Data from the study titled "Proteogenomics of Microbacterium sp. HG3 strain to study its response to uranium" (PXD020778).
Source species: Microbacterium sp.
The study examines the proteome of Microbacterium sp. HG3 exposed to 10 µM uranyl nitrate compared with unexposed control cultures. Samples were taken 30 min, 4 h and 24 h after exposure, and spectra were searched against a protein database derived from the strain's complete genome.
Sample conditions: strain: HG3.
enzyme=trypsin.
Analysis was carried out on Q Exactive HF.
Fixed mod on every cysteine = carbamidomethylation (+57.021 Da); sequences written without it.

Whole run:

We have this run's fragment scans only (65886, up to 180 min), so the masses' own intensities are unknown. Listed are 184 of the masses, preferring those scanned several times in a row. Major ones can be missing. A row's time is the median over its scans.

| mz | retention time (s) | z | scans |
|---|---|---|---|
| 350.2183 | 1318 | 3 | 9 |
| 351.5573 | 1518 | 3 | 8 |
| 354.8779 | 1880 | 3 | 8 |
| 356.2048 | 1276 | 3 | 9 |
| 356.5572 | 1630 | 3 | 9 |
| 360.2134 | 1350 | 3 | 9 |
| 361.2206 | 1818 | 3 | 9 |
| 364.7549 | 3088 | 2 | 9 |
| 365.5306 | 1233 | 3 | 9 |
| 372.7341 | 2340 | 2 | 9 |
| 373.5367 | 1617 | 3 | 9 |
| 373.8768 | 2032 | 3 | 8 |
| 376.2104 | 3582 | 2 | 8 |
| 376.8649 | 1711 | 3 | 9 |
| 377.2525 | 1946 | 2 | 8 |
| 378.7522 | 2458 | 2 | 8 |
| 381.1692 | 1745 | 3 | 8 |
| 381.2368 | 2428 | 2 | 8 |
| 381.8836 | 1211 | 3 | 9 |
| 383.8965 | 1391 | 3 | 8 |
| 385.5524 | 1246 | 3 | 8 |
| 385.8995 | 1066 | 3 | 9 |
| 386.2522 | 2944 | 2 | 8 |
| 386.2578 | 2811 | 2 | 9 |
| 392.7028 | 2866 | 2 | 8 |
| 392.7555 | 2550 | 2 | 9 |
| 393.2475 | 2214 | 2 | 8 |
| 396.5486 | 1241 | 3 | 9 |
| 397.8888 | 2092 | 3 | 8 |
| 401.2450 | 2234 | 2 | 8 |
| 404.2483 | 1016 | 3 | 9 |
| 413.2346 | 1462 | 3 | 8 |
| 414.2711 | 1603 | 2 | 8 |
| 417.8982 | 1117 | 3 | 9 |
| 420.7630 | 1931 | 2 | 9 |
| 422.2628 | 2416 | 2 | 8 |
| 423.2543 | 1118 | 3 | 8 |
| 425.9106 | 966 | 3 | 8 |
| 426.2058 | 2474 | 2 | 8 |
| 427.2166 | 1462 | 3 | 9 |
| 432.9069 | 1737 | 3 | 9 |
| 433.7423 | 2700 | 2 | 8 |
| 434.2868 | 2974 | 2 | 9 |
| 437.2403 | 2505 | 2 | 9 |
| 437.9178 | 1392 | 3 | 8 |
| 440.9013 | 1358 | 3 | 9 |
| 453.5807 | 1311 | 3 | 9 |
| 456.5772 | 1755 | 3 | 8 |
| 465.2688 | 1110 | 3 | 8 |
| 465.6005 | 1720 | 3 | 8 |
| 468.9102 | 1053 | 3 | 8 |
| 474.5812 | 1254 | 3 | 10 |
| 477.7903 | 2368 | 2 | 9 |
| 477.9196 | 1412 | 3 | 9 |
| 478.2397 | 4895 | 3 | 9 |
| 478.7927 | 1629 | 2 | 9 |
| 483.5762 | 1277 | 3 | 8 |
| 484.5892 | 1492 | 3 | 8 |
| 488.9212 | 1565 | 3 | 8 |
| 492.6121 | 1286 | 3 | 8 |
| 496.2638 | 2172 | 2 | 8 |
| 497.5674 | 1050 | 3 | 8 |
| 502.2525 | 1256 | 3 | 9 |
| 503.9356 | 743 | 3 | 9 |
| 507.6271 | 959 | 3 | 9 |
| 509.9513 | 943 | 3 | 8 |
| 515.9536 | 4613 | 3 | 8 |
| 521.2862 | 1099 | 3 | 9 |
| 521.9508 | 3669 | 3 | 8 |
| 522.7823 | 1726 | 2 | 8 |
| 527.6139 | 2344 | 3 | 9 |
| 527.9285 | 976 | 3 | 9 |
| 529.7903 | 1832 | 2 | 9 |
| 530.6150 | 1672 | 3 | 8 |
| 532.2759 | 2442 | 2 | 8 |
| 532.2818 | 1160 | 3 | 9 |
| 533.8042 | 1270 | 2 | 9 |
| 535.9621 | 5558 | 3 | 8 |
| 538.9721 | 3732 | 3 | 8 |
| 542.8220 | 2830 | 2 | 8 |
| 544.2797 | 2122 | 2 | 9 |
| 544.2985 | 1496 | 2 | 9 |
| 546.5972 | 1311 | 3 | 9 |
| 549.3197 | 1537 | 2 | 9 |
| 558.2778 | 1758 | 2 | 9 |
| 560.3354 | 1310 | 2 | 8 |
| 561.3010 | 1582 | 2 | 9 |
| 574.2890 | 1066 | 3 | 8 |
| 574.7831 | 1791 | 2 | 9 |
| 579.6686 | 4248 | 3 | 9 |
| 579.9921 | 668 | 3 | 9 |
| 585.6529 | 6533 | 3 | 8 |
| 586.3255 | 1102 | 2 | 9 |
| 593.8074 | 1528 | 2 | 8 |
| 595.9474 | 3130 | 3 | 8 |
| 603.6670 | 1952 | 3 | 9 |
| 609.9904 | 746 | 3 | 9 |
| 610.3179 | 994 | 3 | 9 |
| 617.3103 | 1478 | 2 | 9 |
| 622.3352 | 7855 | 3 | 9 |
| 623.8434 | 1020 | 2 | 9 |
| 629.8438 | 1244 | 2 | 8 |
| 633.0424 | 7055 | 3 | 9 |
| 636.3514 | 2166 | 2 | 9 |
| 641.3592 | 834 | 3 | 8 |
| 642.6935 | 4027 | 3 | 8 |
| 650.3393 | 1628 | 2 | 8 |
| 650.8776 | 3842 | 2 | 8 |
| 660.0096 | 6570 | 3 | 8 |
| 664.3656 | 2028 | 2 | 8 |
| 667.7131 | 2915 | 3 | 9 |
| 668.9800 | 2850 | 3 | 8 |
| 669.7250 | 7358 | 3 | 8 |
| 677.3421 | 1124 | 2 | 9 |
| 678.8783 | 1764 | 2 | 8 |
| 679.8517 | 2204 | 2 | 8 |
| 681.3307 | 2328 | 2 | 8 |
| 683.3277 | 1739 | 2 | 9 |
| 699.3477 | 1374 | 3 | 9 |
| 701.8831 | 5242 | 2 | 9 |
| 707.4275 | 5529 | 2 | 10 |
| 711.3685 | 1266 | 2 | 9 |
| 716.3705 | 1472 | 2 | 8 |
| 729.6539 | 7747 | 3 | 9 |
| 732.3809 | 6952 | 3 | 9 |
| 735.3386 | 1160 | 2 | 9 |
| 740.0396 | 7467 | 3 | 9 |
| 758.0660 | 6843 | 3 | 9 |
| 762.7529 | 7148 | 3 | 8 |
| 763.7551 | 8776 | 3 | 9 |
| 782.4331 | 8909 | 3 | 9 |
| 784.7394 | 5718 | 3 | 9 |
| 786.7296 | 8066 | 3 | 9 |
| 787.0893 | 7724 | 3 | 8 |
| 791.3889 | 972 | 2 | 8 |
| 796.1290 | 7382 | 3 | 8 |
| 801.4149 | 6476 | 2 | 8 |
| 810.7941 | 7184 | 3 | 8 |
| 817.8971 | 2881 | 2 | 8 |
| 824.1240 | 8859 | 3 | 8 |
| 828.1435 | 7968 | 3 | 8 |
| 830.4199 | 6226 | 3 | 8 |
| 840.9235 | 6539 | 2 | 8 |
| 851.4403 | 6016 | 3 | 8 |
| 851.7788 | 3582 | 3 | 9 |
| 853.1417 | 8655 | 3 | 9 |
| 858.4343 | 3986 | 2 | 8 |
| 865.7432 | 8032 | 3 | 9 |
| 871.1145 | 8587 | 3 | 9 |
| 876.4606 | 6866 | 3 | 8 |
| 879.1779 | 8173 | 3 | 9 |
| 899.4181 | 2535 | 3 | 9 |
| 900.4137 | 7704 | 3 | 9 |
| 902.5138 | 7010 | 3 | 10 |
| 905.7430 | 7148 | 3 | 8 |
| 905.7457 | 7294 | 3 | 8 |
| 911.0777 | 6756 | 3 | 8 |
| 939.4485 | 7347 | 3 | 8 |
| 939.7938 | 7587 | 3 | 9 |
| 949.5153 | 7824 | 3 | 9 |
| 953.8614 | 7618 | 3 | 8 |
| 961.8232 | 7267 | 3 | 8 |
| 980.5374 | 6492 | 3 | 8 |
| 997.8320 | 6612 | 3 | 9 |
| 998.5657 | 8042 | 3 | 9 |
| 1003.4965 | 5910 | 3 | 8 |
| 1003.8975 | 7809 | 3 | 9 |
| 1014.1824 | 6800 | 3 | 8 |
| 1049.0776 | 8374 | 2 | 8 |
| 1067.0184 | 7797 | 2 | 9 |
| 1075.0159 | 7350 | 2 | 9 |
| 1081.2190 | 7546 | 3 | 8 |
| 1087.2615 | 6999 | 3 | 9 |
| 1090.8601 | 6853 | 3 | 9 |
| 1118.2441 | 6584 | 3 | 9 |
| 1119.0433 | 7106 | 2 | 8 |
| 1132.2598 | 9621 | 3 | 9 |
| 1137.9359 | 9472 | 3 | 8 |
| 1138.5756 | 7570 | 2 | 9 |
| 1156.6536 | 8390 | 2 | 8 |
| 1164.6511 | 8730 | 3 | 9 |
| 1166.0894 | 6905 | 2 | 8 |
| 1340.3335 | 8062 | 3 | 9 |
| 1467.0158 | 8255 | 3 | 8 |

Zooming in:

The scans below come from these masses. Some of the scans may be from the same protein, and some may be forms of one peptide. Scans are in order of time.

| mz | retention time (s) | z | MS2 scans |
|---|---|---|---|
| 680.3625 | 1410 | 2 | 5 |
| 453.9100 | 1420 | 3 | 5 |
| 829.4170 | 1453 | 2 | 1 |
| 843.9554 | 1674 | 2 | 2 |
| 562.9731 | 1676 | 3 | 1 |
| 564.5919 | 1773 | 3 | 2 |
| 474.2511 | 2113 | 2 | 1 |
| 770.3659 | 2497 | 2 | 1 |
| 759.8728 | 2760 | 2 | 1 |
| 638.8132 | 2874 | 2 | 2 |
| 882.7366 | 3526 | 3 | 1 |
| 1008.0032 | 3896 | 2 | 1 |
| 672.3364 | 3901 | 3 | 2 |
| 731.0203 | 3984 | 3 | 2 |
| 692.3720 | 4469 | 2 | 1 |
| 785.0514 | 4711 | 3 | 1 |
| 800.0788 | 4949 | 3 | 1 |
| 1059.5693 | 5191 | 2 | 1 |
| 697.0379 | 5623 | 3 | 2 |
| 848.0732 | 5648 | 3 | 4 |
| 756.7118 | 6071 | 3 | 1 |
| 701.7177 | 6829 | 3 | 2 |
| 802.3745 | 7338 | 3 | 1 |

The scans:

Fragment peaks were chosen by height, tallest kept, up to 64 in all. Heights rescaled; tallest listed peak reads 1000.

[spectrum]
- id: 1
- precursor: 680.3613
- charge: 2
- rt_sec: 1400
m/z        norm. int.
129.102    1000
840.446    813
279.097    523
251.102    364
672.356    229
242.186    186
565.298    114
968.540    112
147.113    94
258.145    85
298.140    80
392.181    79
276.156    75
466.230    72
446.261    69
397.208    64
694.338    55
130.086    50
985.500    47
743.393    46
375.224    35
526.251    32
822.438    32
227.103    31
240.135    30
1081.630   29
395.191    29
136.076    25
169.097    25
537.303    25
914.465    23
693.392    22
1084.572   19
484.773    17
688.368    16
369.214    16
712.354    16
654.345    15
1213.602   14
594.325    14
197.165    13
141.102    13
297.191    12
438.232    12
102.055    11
Rank 1: DYLKPAPEAVEK
How sure: confident, 99%
Could also be: none
Peak assignments:
y1-H2O	129.10
y8	840.45
b2	279.10
a2	251.10
y6	672.36
internal LK	242.19
internal PAPEAV	565.30
y9	968.54
y1	147.11
y2-H2O	258.15
internal APE	298.14
b3	392.18
y2	276.16
internal PAPEA	466.23
y4	446.26
internal PEAV	397.21
y1-NH3	130.09
b9	985.50
y7	743.39
y3	375.22
internal PEAVE	526.25
y8-H2O	822.44
internal PE	227.10
y10	1081.63
internal PAPE	395.19
imm Y	136.08
internal PA	169.10
b8	914.47
b10	1084.57
y9++	484.77
b6	688.37
y6-H2O	654.35
b11	1213.60
internal PA-CO	141.10
internal KPA	297.19
imm E	102.06

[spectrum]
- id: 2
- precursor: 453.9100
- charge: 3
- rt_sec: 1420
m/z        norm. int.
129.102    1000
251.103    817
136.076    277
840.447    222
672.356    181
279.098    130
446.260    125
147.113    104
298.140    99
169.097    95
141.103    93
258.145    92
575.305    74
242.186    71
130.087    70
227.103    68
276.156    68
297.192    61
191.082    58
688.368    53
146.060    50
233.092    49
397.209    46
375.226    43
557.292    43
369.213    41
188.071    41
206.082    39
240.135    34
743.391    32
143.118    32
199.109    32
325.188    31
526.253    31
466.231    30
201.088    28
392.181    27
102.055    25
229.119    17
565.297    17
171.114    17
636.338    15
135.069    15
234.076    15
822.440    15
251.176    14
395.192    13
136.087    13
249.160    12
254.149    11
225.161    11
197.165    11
Same neutral mass as scan 1, at another charge and at about the same time. Shared peaks include scan 1's b6, y1, y2, y3, y4, y6, y7 and y8.
Rank 1: DYLKPAPEAVEK
How sure: confident, 99%
Could also be: none
Peak assignments:
y1-H2O	129.10
a2	251.10
imm Y	136.08
y8	840.45
y6	672.36
b2	279.10
y4	446.26
y1	147.11
internal APE	298.14
internal PA	169.10
internal PA-CO	141.10
y2-H2O	258.15
y5	575.31
internal LK	242.19
y1-NH3	130.09
internal PE	227.10
y2	276.16
internal KPA	297.19
b6	688.37
internal PEAV	397.21
y3	375.23
y5-H2O	557.29
y7	743.39
internal AV-CO	143.12
internal PE-CO	199.11
internal PEAVE	526.25
internal PAPEA	466.23
internal EA	201.09
b3	392.18
imm E	102.06
internal VE	229.12
internal PAPEAV	565.30
internal AV	171.11
y8-H2O	822.44
internal PAPE	395.19

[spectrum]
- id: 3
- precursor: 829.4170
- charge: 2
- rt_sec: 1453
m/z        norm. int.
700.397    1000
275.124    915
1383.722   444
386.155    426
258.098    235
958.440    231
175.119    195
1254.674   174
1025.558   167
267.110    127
Rank 1: HHETGAPLDPSIVER
How sure: fairly confident, 90%
Could also be: none
Peak assignments:
y6	700.40
b2	275.12
y13	1383.72
b3-H2O	386.16
b9	958.44
y1	175.12
y12	1254.67
y9	1025.56
internal HE	267.11

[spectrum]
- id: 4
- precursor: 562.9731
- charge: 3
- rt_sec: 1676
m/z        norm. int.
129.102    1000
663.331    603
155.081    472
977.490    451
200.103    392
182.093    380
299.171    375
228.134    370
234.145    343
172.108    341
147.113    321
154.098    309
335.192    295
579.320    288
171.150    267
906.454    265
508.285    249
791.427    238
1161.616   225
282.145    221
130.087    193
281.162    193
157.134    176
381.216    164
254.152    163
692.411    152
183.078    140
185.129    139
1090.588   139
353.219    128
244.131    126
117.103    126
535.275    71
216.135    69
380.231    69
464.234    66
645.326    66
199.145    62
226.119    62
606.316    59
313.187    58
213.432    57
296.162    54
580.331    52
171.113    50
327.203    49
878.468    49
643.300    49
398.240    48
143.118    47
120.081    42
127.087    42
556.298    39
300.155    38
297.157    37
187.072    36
Rank 1: QAVVQALADKGAAETSK
How sure: confident, 99%
Could also be: none
Peak assignments:
y1-H2O	129.10
y7	663.33
y10	977.49
b2	200.10
b2-H2O	182.09
b3	299.17
internal VQ	228.13
y2	234.15
a2	172.11
y1	147.11
y3	335.19
b6-H2O	579.32
internal VV-CO	171.15
y9	906.45
b5-H2O	508.29
y8	791.43
y12	1161.62
b3-NH3	282.15
y1-NH3	130.09
b3-H2O	281.16
internal AL-CO	157.13
b4-NH3	381.22
b7-H2O	692.41
b2-NH3	183.08
internal AL	185.13
internal DK	244.13
y5	535.28
y2-H2O	216.14
b4-H2O	380.23
y4	464.23
internal VV	199.15
y6	606.32
internal QAL	313.19
internal AV	171.11
internal VVQ	327.20
b9-H2O	878.47
b4	398.24
internal AV-CO	143.12
internal LAD	300.16
internal AD	187.07

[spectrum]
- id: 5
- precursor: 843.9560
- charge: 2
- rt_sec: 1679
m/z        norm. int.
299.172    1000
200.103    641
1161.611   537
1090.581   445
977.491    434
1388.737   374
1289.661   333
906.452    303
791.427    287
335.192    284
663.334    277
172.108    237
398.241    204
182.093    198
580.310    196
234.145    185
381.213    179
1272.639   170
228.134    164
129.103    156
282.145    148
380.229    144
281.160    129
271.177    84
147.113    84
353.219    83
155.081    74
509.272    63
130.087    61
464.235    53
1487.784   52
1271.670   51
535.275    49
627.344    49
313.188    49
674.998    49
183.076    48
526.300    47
The same neutral mass as scan 4, in a different charge state and at about the same time. The peaks in common include that scan's y3, y4, y5, y7, y8, y9, y10 and y12.
Rank 1: QAVVQALADKGAAETSK
How sure: confident, 99%
Could also be: none
Peak assignments:
b3	299.17
b2	200.10
y12	1161.61
y11	1090.58
y10	977.49
y14	1388.74
y13	1289.66
y9	906.45
y8	791.43
y3	335.19
y7	663.33
a2	172.11
b4	398.24
b2-H2O	182.09
b6-NH3	580.31
y2	234.15
b4-NH3	381.21
y13-NH3	1272.64
internal VQ	228.13
y1-H2O	129.10
b3-NH3	282.15
b4-H2O	380.23
b3-H2O	281.16
a3	271.18
y1	147.11
b5-NH3	509.27
y1-NH3	130.09
y4	464.24
y13-H2O	1271.67
y5	535.28
internal QAL	313.19
b2-NH3	183.08
b5	526.30

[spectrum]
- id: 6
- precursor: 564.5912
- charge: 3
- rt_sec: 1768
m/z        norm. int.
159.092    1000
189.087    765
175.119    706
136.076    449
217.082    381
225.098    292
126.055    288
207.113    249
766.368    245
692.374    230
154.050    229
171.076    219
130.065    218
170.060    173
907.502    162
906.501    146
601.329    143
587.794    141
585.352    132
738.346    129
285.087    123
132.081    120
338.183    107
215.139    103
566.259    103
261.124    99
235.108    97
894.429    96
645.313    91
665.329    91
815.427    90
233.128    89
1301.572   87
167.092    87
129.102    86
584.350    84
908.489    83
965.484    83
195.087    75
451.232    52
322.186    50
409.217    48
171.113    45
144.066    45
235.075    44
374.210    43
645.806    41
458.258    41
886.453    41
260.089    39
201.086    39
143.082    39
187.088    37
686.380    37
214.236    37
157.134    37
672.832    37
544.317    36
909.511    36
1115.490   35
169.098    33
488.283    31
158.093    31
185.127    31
Rank 1: SEWDGSDASRPLTDR
How sure: confident, 99%
Could also be: none
Peak assignments:
imm W	159.09
a2	189.09
y1	175.12
b2	217.08
y5	601.33
y11++	587.79
y13++	738.35
y12++	645.31
b12	1301.57
y8++	458.26
internal DGS	260.09
y1-NH3	158.09
Probably mixed in: YAQTVDEFR, 2+, precursor 564.77. Ions: b2 235.11, y2 322.19, y3 451.23, y4 566.26, y5 665.33, y6 766.37, y7 894.43

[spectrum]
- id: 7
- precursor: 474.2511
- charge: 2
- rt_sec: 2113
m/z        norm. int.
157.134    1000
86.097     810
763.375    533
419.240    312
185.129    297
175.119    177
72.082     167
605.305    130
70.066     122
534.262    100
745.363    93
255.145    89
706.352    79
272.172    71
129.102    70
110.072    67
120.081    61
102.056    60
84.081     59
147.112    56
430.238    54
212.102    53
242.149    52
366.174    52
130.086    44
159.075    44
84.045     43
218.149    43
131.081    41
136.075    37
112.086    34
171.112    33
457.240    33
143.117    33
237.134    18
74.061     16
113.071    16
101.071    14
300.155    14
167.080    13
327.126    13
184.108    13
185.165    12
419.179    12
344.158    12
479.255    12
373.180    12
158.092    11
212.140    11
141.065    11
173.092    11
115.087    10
Rank 1: ALGTADFPR
How sure: confident, 99%
Could also be: none
Peak assignments:
a2	157.13
imm L/I	86.10
y7	763.38
y3	419.24
b2	185.13
y1	175.12
y5	605.31
imm P	70.07
y7-H2O	745.36
y2-NH3	255.15
y6	706.35
y2	272.17
imm F	120.08
b3	242.15
internal GT	159.08
internal GT-CO	131.08
imm R-NH3	112.09
internal LG	171.11
internal LG-CO	143.12
imm T	74.06
y1-NH3	158.09
internal GT-H2O	141.07
internal TA	173.09

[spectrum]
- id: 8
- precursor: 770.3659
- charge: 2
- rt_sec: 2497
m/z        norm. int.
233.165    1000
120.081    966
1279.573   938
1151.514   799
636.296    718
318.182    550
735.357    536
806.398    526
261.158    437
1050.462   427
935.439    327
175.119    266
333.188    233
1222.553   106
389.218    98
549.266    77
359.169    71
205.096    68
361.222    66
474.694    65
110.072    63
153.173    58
Rank 1: LFGATDEAVSTDSAR
How sure: confident, 99%
Could also be: none
Peak assignments:
a2	233.17
imm F	120.08
y13	1279.57
y11	1151.51
y6	636.30
b3	318.18
y7	735.36
y8	806.40
b2	261.16
y10	1050.46
y9	935.44
y1	175.12
y3	333.19
y12	1222.55
b4	389.22
y5	549.27
internal FG	205.10
a4	361.22

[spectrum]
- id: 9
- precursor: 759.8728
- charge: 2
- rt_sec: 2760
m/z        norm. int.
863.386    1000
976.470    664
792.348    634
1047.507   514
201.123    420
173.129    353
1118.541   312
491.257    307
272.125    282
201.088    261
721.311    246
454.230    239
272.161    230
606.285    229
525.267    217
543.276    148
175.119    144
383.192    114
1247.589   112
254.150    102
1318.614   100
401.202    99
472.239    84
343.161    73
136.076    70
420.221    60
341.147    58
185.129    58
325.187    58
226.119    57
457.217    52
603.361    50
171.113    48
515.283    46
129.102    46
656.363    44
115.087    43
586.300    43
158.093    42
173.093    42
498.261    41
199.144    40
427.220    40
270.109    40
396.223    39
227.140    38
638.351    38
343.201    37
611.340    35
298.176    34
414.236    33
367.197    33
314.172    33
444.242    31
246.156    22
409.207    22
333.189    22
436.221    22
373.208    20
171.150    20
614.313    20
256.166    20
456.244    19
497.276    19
Rank 1: SLAEAALAADDASSAR
How sure: confident, 99%
Could also be: none
Peak assignments:
y9	863.39
y10	976.47
y8	792.35
y11	1047.51
b2	201.12
a2	173.13
y12	1118.54
y5	491.26
internal AEA	272.13
internal AE	201.09
y7	721.31
b5-H2O	454.23
b3	272.16
y6	606.29
b6-H2O	525.27
b6	543.28
y1	175.12
b4-H2O	383.19
y13	1247.59
b3-H2O	254.15
y14	1318.61
b4	401.20
b5	472.24
internal AEAA	343.16
y4	420.22
internal LA	185.13
a6	515.28
b7	656.36
y1-NH3	158.09
internal AE-CO	173.09
b7-H2O	638.35
internal LAE	314.17
a5	444.24
y2	246.16
y3	333.19
a4	373.21
internal AAL	256.17

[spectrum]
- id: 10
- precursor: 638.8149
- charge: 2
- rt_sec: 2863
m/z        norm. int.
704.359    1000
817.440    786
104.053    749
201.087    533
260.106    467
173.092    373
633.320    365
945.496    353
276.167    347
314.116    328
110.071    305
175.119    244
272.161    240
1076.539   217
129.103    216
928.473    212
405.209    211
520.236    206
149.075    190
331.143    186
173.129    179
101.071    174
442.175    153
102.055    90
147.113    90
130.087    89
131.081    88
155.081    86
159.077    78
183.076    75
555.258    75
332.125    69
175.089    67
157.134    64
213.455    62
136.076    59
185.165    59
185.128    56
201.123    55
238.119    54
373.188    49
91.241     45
Rank 1: EAMQLALDETR
How sure: confident, 99%
Could also be: none
Peak assignments:
y6	704.36
y7	817.44
imm M	104.05
b2	201.09
internal MQ	260.11
a2	173.09
y5	633.32
y8	945.50
y2	276.17
b3-H2O	314.12
y1	175.12
y9	1076.54
y8-NH3	928.47
y3	405.21
y4	520.24
internal AMQ	331.14
imm Q	101.07
b4-H2O	442.18
a1	102.06
b2-H2O	183.08
b5-H2O	555.26
b3	332.13
internal LA-CO	157.13
internal LA	185.13
internal MQL	373.19

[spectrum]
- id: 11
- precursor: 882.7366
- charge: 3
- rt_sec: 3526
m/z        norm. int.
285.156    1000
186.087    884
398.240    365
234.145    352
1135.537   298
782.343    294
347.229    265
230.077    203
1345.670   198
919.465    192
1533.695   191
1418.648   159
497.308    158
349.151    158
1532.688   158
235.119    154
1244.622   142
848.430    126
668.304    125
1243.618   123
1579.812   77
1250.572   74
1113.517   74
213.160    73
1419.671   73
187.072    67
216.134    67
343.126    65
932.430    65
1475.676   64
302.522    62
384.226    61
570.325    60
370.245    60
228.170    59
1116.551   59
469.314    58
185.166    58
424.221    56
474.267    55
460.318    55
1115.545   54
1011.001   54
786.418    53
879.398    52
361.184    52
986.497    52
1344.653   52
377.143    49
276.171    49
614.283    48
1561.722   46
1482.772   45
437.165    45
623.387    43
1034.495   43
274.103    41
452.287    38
Rank 1: DGGFKYNPPHGGPADTDATSWIADR selected as M+1
How sure: confident, 99%
Could also be: none
Peak assignments:
y10	1135.54
b7	782.34
b3	230.08
y8	919.47
y15 M+1	1533.70
y13	1418.65
a4	349.15
y15	1532.69
y7	848.43
b6	668.30
y11	1250.57
b10	1113.52
y18++	932.43
y14	1475.68
y4	474.27
b8	879.40
y3	361.18
b4	377.14
b12++	614.28
y9	1034.50

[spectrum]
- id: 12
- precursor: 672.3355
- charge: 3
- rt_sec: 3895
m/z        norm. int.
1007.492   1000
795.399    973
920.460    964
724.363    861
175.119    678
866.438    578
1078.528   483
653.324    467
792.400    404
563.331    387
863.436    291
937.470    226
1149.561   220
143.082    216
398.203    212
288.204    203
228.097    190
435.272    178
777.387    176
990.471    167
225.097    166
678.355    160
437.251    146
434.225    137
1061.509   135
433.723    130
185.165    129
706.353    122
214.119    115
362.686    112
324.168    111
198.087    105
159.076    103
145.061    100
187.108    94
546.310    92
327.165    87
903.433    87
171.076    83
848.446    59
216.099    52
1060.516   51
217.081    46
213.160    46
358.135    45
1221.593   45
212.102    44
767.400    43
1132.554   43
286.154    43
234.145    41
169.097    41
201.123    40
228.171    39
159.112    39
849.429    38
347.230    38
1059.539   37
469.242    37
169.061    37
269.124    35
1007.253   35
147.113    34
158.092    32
Rank 1: HSVLTDAAAAASGANDQFLR
How sure: confident, 99%
Could also be: none
Peak assignments:
y9	1007.49
b8	795.40
y8	920.46
b7	724.36
y1	175.12
b9	866.44
y10	1078.53
b6	653.32
y6	792.40
y4	563.33
y7	863.44
b10	937.47
y11	1149.56
internal AA	143.08
b8++	398.20
y2	288.20
y3	435.27
b8-H2O	777.39
y9-NH3	990.47
b2	225.10
y5	678.36
b4	437.25
b9++ M+1	434.23
y10-NH3	1061.51
b9++	433.72
internal VL-CO	185.17
b7-H2O	706.35
internal AAA	214.12
b7++	362.69
b3	324.17
internal ASG-H2O	198.09
internal AS	159.08
internal SG	145.06
internal SV	187.11
b6++	327.17
y8-NH3	903.43
internal ASG	216.10
y10-H2O	1060.52
internal TD	217.08
internal VL	213.16
internal NDQ	358.14
a8	767.40
internal SV-H2O	169.10
internal SV-CO	159.11
b10++	469.24
y1-NH3	158.09

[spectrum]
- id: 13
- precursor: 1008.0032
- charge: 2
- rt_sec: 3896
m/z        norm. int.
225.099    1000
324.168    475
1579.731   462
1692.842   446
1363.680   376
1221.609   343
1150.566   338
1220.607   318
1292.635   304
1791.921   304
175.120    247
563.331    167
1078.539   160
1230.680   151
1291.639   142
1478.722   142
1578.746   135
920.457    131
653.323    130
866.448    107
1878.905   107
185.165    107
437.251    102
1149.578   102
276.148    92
The same neutral mass as scan 12, in a different charge state and at about the same time. Recurring here: scan 12's b4, b6, b9, y1, y4, y8, y10 and y11.
Rank 1: HSVLTDAAAAASGANDQFLR
How sure: confident, 99%
Could also be: none
Peak assignments:
b2	225.10
b3	324.17
y12 M+1	1221.61
y12	1220.61
y1	175.12
y4	563.33
y10	1078.54
y13	1291.64
y16	1578.75
y8	920.46
b6	653.32
b9	866.45
b4	437.25
y11	1149.58

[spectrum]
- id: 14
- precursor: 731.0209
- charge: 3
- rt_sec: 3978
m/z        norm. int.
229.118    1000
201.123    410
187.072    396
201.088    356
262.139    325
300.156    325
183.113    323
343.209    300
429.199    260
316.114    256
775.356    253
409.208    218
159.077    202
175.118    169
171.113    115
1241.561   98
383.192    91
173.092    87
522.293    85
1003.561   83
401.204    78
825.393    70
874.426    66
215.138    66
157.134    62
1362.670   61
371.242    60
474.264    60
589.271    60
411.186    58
Rank 1: LDAELGETDEDDRPILFDK
How sure: confident, 99%
Could also be: none
Peak assignments:
b2	229.12
a2	201.12
internal DA	187.07
internal AE	201.09
y2	262.14
b3	300.16
b4	429.20
internal DAE	316.11
y3	409.21
internal DA-CO	159.08
internal LG	171.11
internal AE-CO	173.09
y4	522.29
y8	1003.56
a4	401.20
y14++	825.39
y11	1362.67
b4-H2O	411.19

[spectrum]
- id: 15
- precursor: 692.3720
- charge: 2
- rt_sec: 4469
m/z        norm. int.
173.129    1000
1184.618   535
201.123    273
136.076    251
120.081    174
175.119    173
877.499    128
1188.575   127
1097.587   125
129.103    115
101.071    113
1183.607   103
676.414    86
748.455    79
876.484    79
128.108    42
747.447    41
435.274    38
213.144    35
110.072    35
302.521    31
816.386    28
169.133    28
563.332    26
Rank 1: TVSGYEALQFIR
How sure: fairly confident, 90%
Could also be: none
Peak assignments:
a2	173.13
b2	201.12
imm Y	136.08
imm F	120.08
y1	175.12
imm Q	101.07
y10	1183.61
y5	676.41
y7	876.48
y6	747.45
y3	435.27
y4	563.33

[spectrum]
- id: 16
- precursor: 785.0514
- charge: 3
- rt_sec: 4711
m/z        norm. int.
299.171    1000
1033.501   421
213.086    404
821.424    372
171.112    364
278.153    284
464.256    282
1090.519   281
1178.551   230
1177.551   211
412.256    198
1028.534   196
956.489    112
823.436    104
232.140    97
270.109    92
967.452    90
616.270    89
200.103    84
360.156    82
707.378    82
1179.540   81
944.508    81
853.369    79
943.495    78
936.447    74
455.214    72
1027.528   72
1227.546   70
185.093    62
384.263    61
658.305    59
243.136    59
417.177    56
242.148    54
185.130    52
Rank 1: none found

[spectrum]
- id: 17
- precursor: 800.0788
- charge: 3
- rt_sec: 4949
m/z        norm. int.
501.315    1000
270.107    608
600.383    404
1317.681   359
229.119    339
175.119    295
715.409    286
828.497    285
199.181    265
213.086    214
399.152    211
Rank 1: GPDEVLLLDEPDNYLDVPTKR
How sure: fairly confident, 90%
Could also be: none
Peak assignments:
y4	501.32
b3	270.11
y5	600.38
y11	1317.68
internal EV	229.12
y1	175.12
y6	715.41
y7	828.50
internal PD	213.09
b4	399.15

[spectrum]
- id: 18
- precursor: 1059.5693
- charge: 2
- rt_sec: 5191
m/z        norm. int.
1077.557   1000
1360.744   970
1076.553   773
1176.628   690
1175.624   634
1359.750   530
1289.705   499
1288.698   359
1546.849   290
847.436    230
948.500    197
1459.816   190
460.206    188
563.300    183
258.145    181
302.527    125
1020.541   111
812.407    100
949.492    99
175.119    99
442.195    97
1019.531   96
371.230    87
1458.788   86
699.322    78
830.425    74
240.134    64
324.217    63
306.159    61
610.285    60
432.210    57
Rank 1: ISDSGLSVAIVGATGQVGTVMR
How sure: confident, 99%
Could also be: none
Peak assignments:
y11 M+1	1077.56
y11	1076.55
y12 M+1	1176.63
y12	1175.62
y14	1359.75
y13 M+1	1289.71
y13	1288.70
y8	847.44
y9	948.50
b5	460.21
y5	563.30
internal SGL	258.15
y10 M+1	1020.54
b9-H2O	812.41
y1	175.12
b5-H2O	442.20
y10	1019.53
internal LSVA	371.23
y15	1458.79
b9	830.43
internal SGL-H2O	240.13
y2	306.16
a5	432.21

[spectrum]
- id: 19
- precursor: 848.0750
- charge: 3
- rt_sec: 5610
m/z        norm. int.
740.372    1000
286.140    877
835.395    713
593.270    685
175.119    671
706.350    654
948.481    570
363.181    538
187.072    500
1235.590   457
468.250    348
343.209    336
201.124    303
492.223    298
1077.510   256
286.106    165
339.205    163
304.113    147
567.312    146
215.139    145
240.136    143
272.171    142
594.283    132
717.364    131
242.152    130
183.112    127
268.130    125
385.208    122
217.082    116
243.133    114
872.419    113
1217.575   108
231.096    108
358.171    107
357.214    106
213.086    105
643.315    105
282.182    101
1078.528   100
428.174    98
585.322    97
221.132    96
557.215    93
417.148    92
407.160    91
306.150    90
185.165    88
Rank 1: no confident match
A peptide near this m/z would explain some peaks: EGVVTVEESQTFGTELELTEGMR, 3+, precursor 847.73. Ions: y1 175.12, b2 187.07, b3 286.14, y3 363.18, b4 385.21, y4 492.22, b6 585.32, y5 593.27, y6 706.35, y7 835.40, y8 948.48, y11 1235.59

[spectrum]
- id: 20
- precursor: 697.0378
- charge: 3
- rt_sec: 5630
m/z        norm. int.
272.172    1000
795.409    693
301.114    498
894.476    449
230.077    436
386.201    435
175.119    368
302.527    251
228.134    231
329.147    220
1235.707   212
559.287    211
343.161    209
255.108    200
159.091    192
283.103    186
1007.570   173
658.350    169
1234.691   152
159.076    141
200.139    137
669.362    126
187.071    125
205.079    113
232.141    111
Rank 1: ADGGILNDVNLLVHVSAEPR
How sure: confident, 99%
Could also be: none
Peak assignments:
y2	272.17
y7	795.41
b4	301.11
y8	894.48
internal ND	230.08
y1	175.12
internal LN	228.13
internal NDV	329.15
y5	559.29
internal LND	343.16
b4-H2O	283.10
y9	1007.57
y6	658.35
y11	1234.69
a2	159.08
internal LN-CO	200.14
b2	187.07

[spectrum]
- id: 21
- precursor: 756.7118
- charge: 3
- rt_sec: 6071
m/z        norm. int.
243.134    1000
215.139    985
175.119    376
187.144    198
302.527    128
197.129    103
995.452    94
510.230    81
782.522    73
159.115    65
Rank 1: LELTGLMRPFDAEVWYGDR
How sure: tentative, 60%
Could also be: none
Peak assignments:
b2	243.13
a2	215.14
y1	175.12
y8	995.45
y4	510.23

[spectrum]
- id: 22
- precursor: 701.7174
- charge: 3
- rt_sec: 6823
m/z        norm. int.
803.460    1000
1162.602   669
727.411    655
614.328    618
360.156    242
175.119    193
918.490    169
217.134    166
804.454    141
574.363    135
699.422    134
Rank 1: RVDTAAILTPFDPVVWFR
How sure: fairly confident, 85%
Could also be: none
Peak assignments:
y6	803.46
y9	1162.60
b7	727.41
b6	614.33
internal PFD	360.16
y1	175.12
y7	918.49
a7	699.42

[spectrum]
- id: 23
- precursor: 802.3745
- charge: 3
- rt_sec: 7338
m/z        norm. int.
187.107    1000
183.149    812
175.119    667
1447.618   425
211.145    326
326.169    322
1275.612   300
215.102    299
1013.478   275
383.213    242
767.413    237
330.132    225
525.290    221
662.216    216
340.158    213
Rank 1: DVDPLFGTLGDFDDMLEAAHAR
How sure: fairly confident, 90%
Could also be: none
Peak assignments:
a2	187.11
internal PL-CO	183.15
y1	175.12
y13	1447.62
internal PL	211.15
internal DPL	326.17
b2	215.10
y9	1013.48
y3	383.21
y7	767.41
b3	330.13
y5	525.29

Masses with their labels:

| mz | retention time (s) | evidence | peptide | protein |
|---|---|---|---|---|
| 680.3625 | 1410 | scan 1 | DYLKPAPEAVEK | - |
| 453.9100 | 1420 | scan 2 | DYLKPAPEAVEK | - |
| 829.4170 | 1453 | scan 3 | HHETGAPLDPSIVER | - |
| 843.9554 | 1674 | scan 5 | QAVVQALADKGAAETSK | - |
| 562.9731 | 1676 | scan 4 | QAVVQALADKGAAETSK | - |
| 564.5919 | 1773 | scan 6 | SEWDGSDASRPLTDR | - |
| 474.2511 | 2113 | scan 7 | ALGTADFPR | pth |
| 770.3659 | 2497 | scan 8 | LFGATDEAVSTDSAR | - |
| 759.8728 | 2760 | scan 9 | SLAEAALAADDASSAR | - |
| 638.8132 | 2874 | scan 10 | EAMQLALDETR | - |
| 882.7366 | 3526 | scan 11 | DGGFKYNPPHGGPADTDATSWIADR selected as M+1 | - |
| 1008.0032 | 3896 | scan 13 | HSVLTDAAAAASGANDQFLR | - |
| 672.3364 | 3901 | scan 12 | HSVLTDAAAAASGANDQFLR | - |
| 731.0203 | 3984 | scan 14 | LDAELGETDEDDRPILFDK | - |
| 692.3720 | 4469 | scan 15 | TVSGYEALQFIR | LCP family protein (A0AAJ5VCR9) |
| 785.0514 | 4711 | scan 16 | unlabelled | - |
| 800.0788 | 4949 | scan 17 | GPDEVLLLDEPDNYLDVPTKR | ABC-F family ATP-binding cassette domain-containing protein (A0AAD3X1K7) |
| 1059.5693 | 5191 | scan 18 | ISDSGLSVAIVGATGQVGTVMR | - |
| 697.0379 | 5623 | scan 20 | ADGGILNDVNLLVHVSAEPR | LCP family protein (A0AAJ5VCR9) |
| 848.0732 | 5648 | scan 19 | unlabelled | - |
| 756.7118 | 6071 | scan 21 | LELTGLMRPFDAEVWYGDR (uncertain) | ABC-F family ATP-binding cassette domain-containing protein (A0AAD3X1K7), if the peptide is right |
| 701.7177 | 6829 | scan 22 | RVDTAAILTPFDPVVWFR | - |
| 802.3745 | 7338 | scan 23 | DVDPLFGTLGDFDDMLEAAHAR | - |

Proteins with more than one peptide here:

- Scans 15 and 20: 2 peptides of LCP family protein (PWF71_03985, A0AAJ5VCR9, Microbacterium maritypicum). These scans cover residues 108-127 and 230-241 of its 427 residues.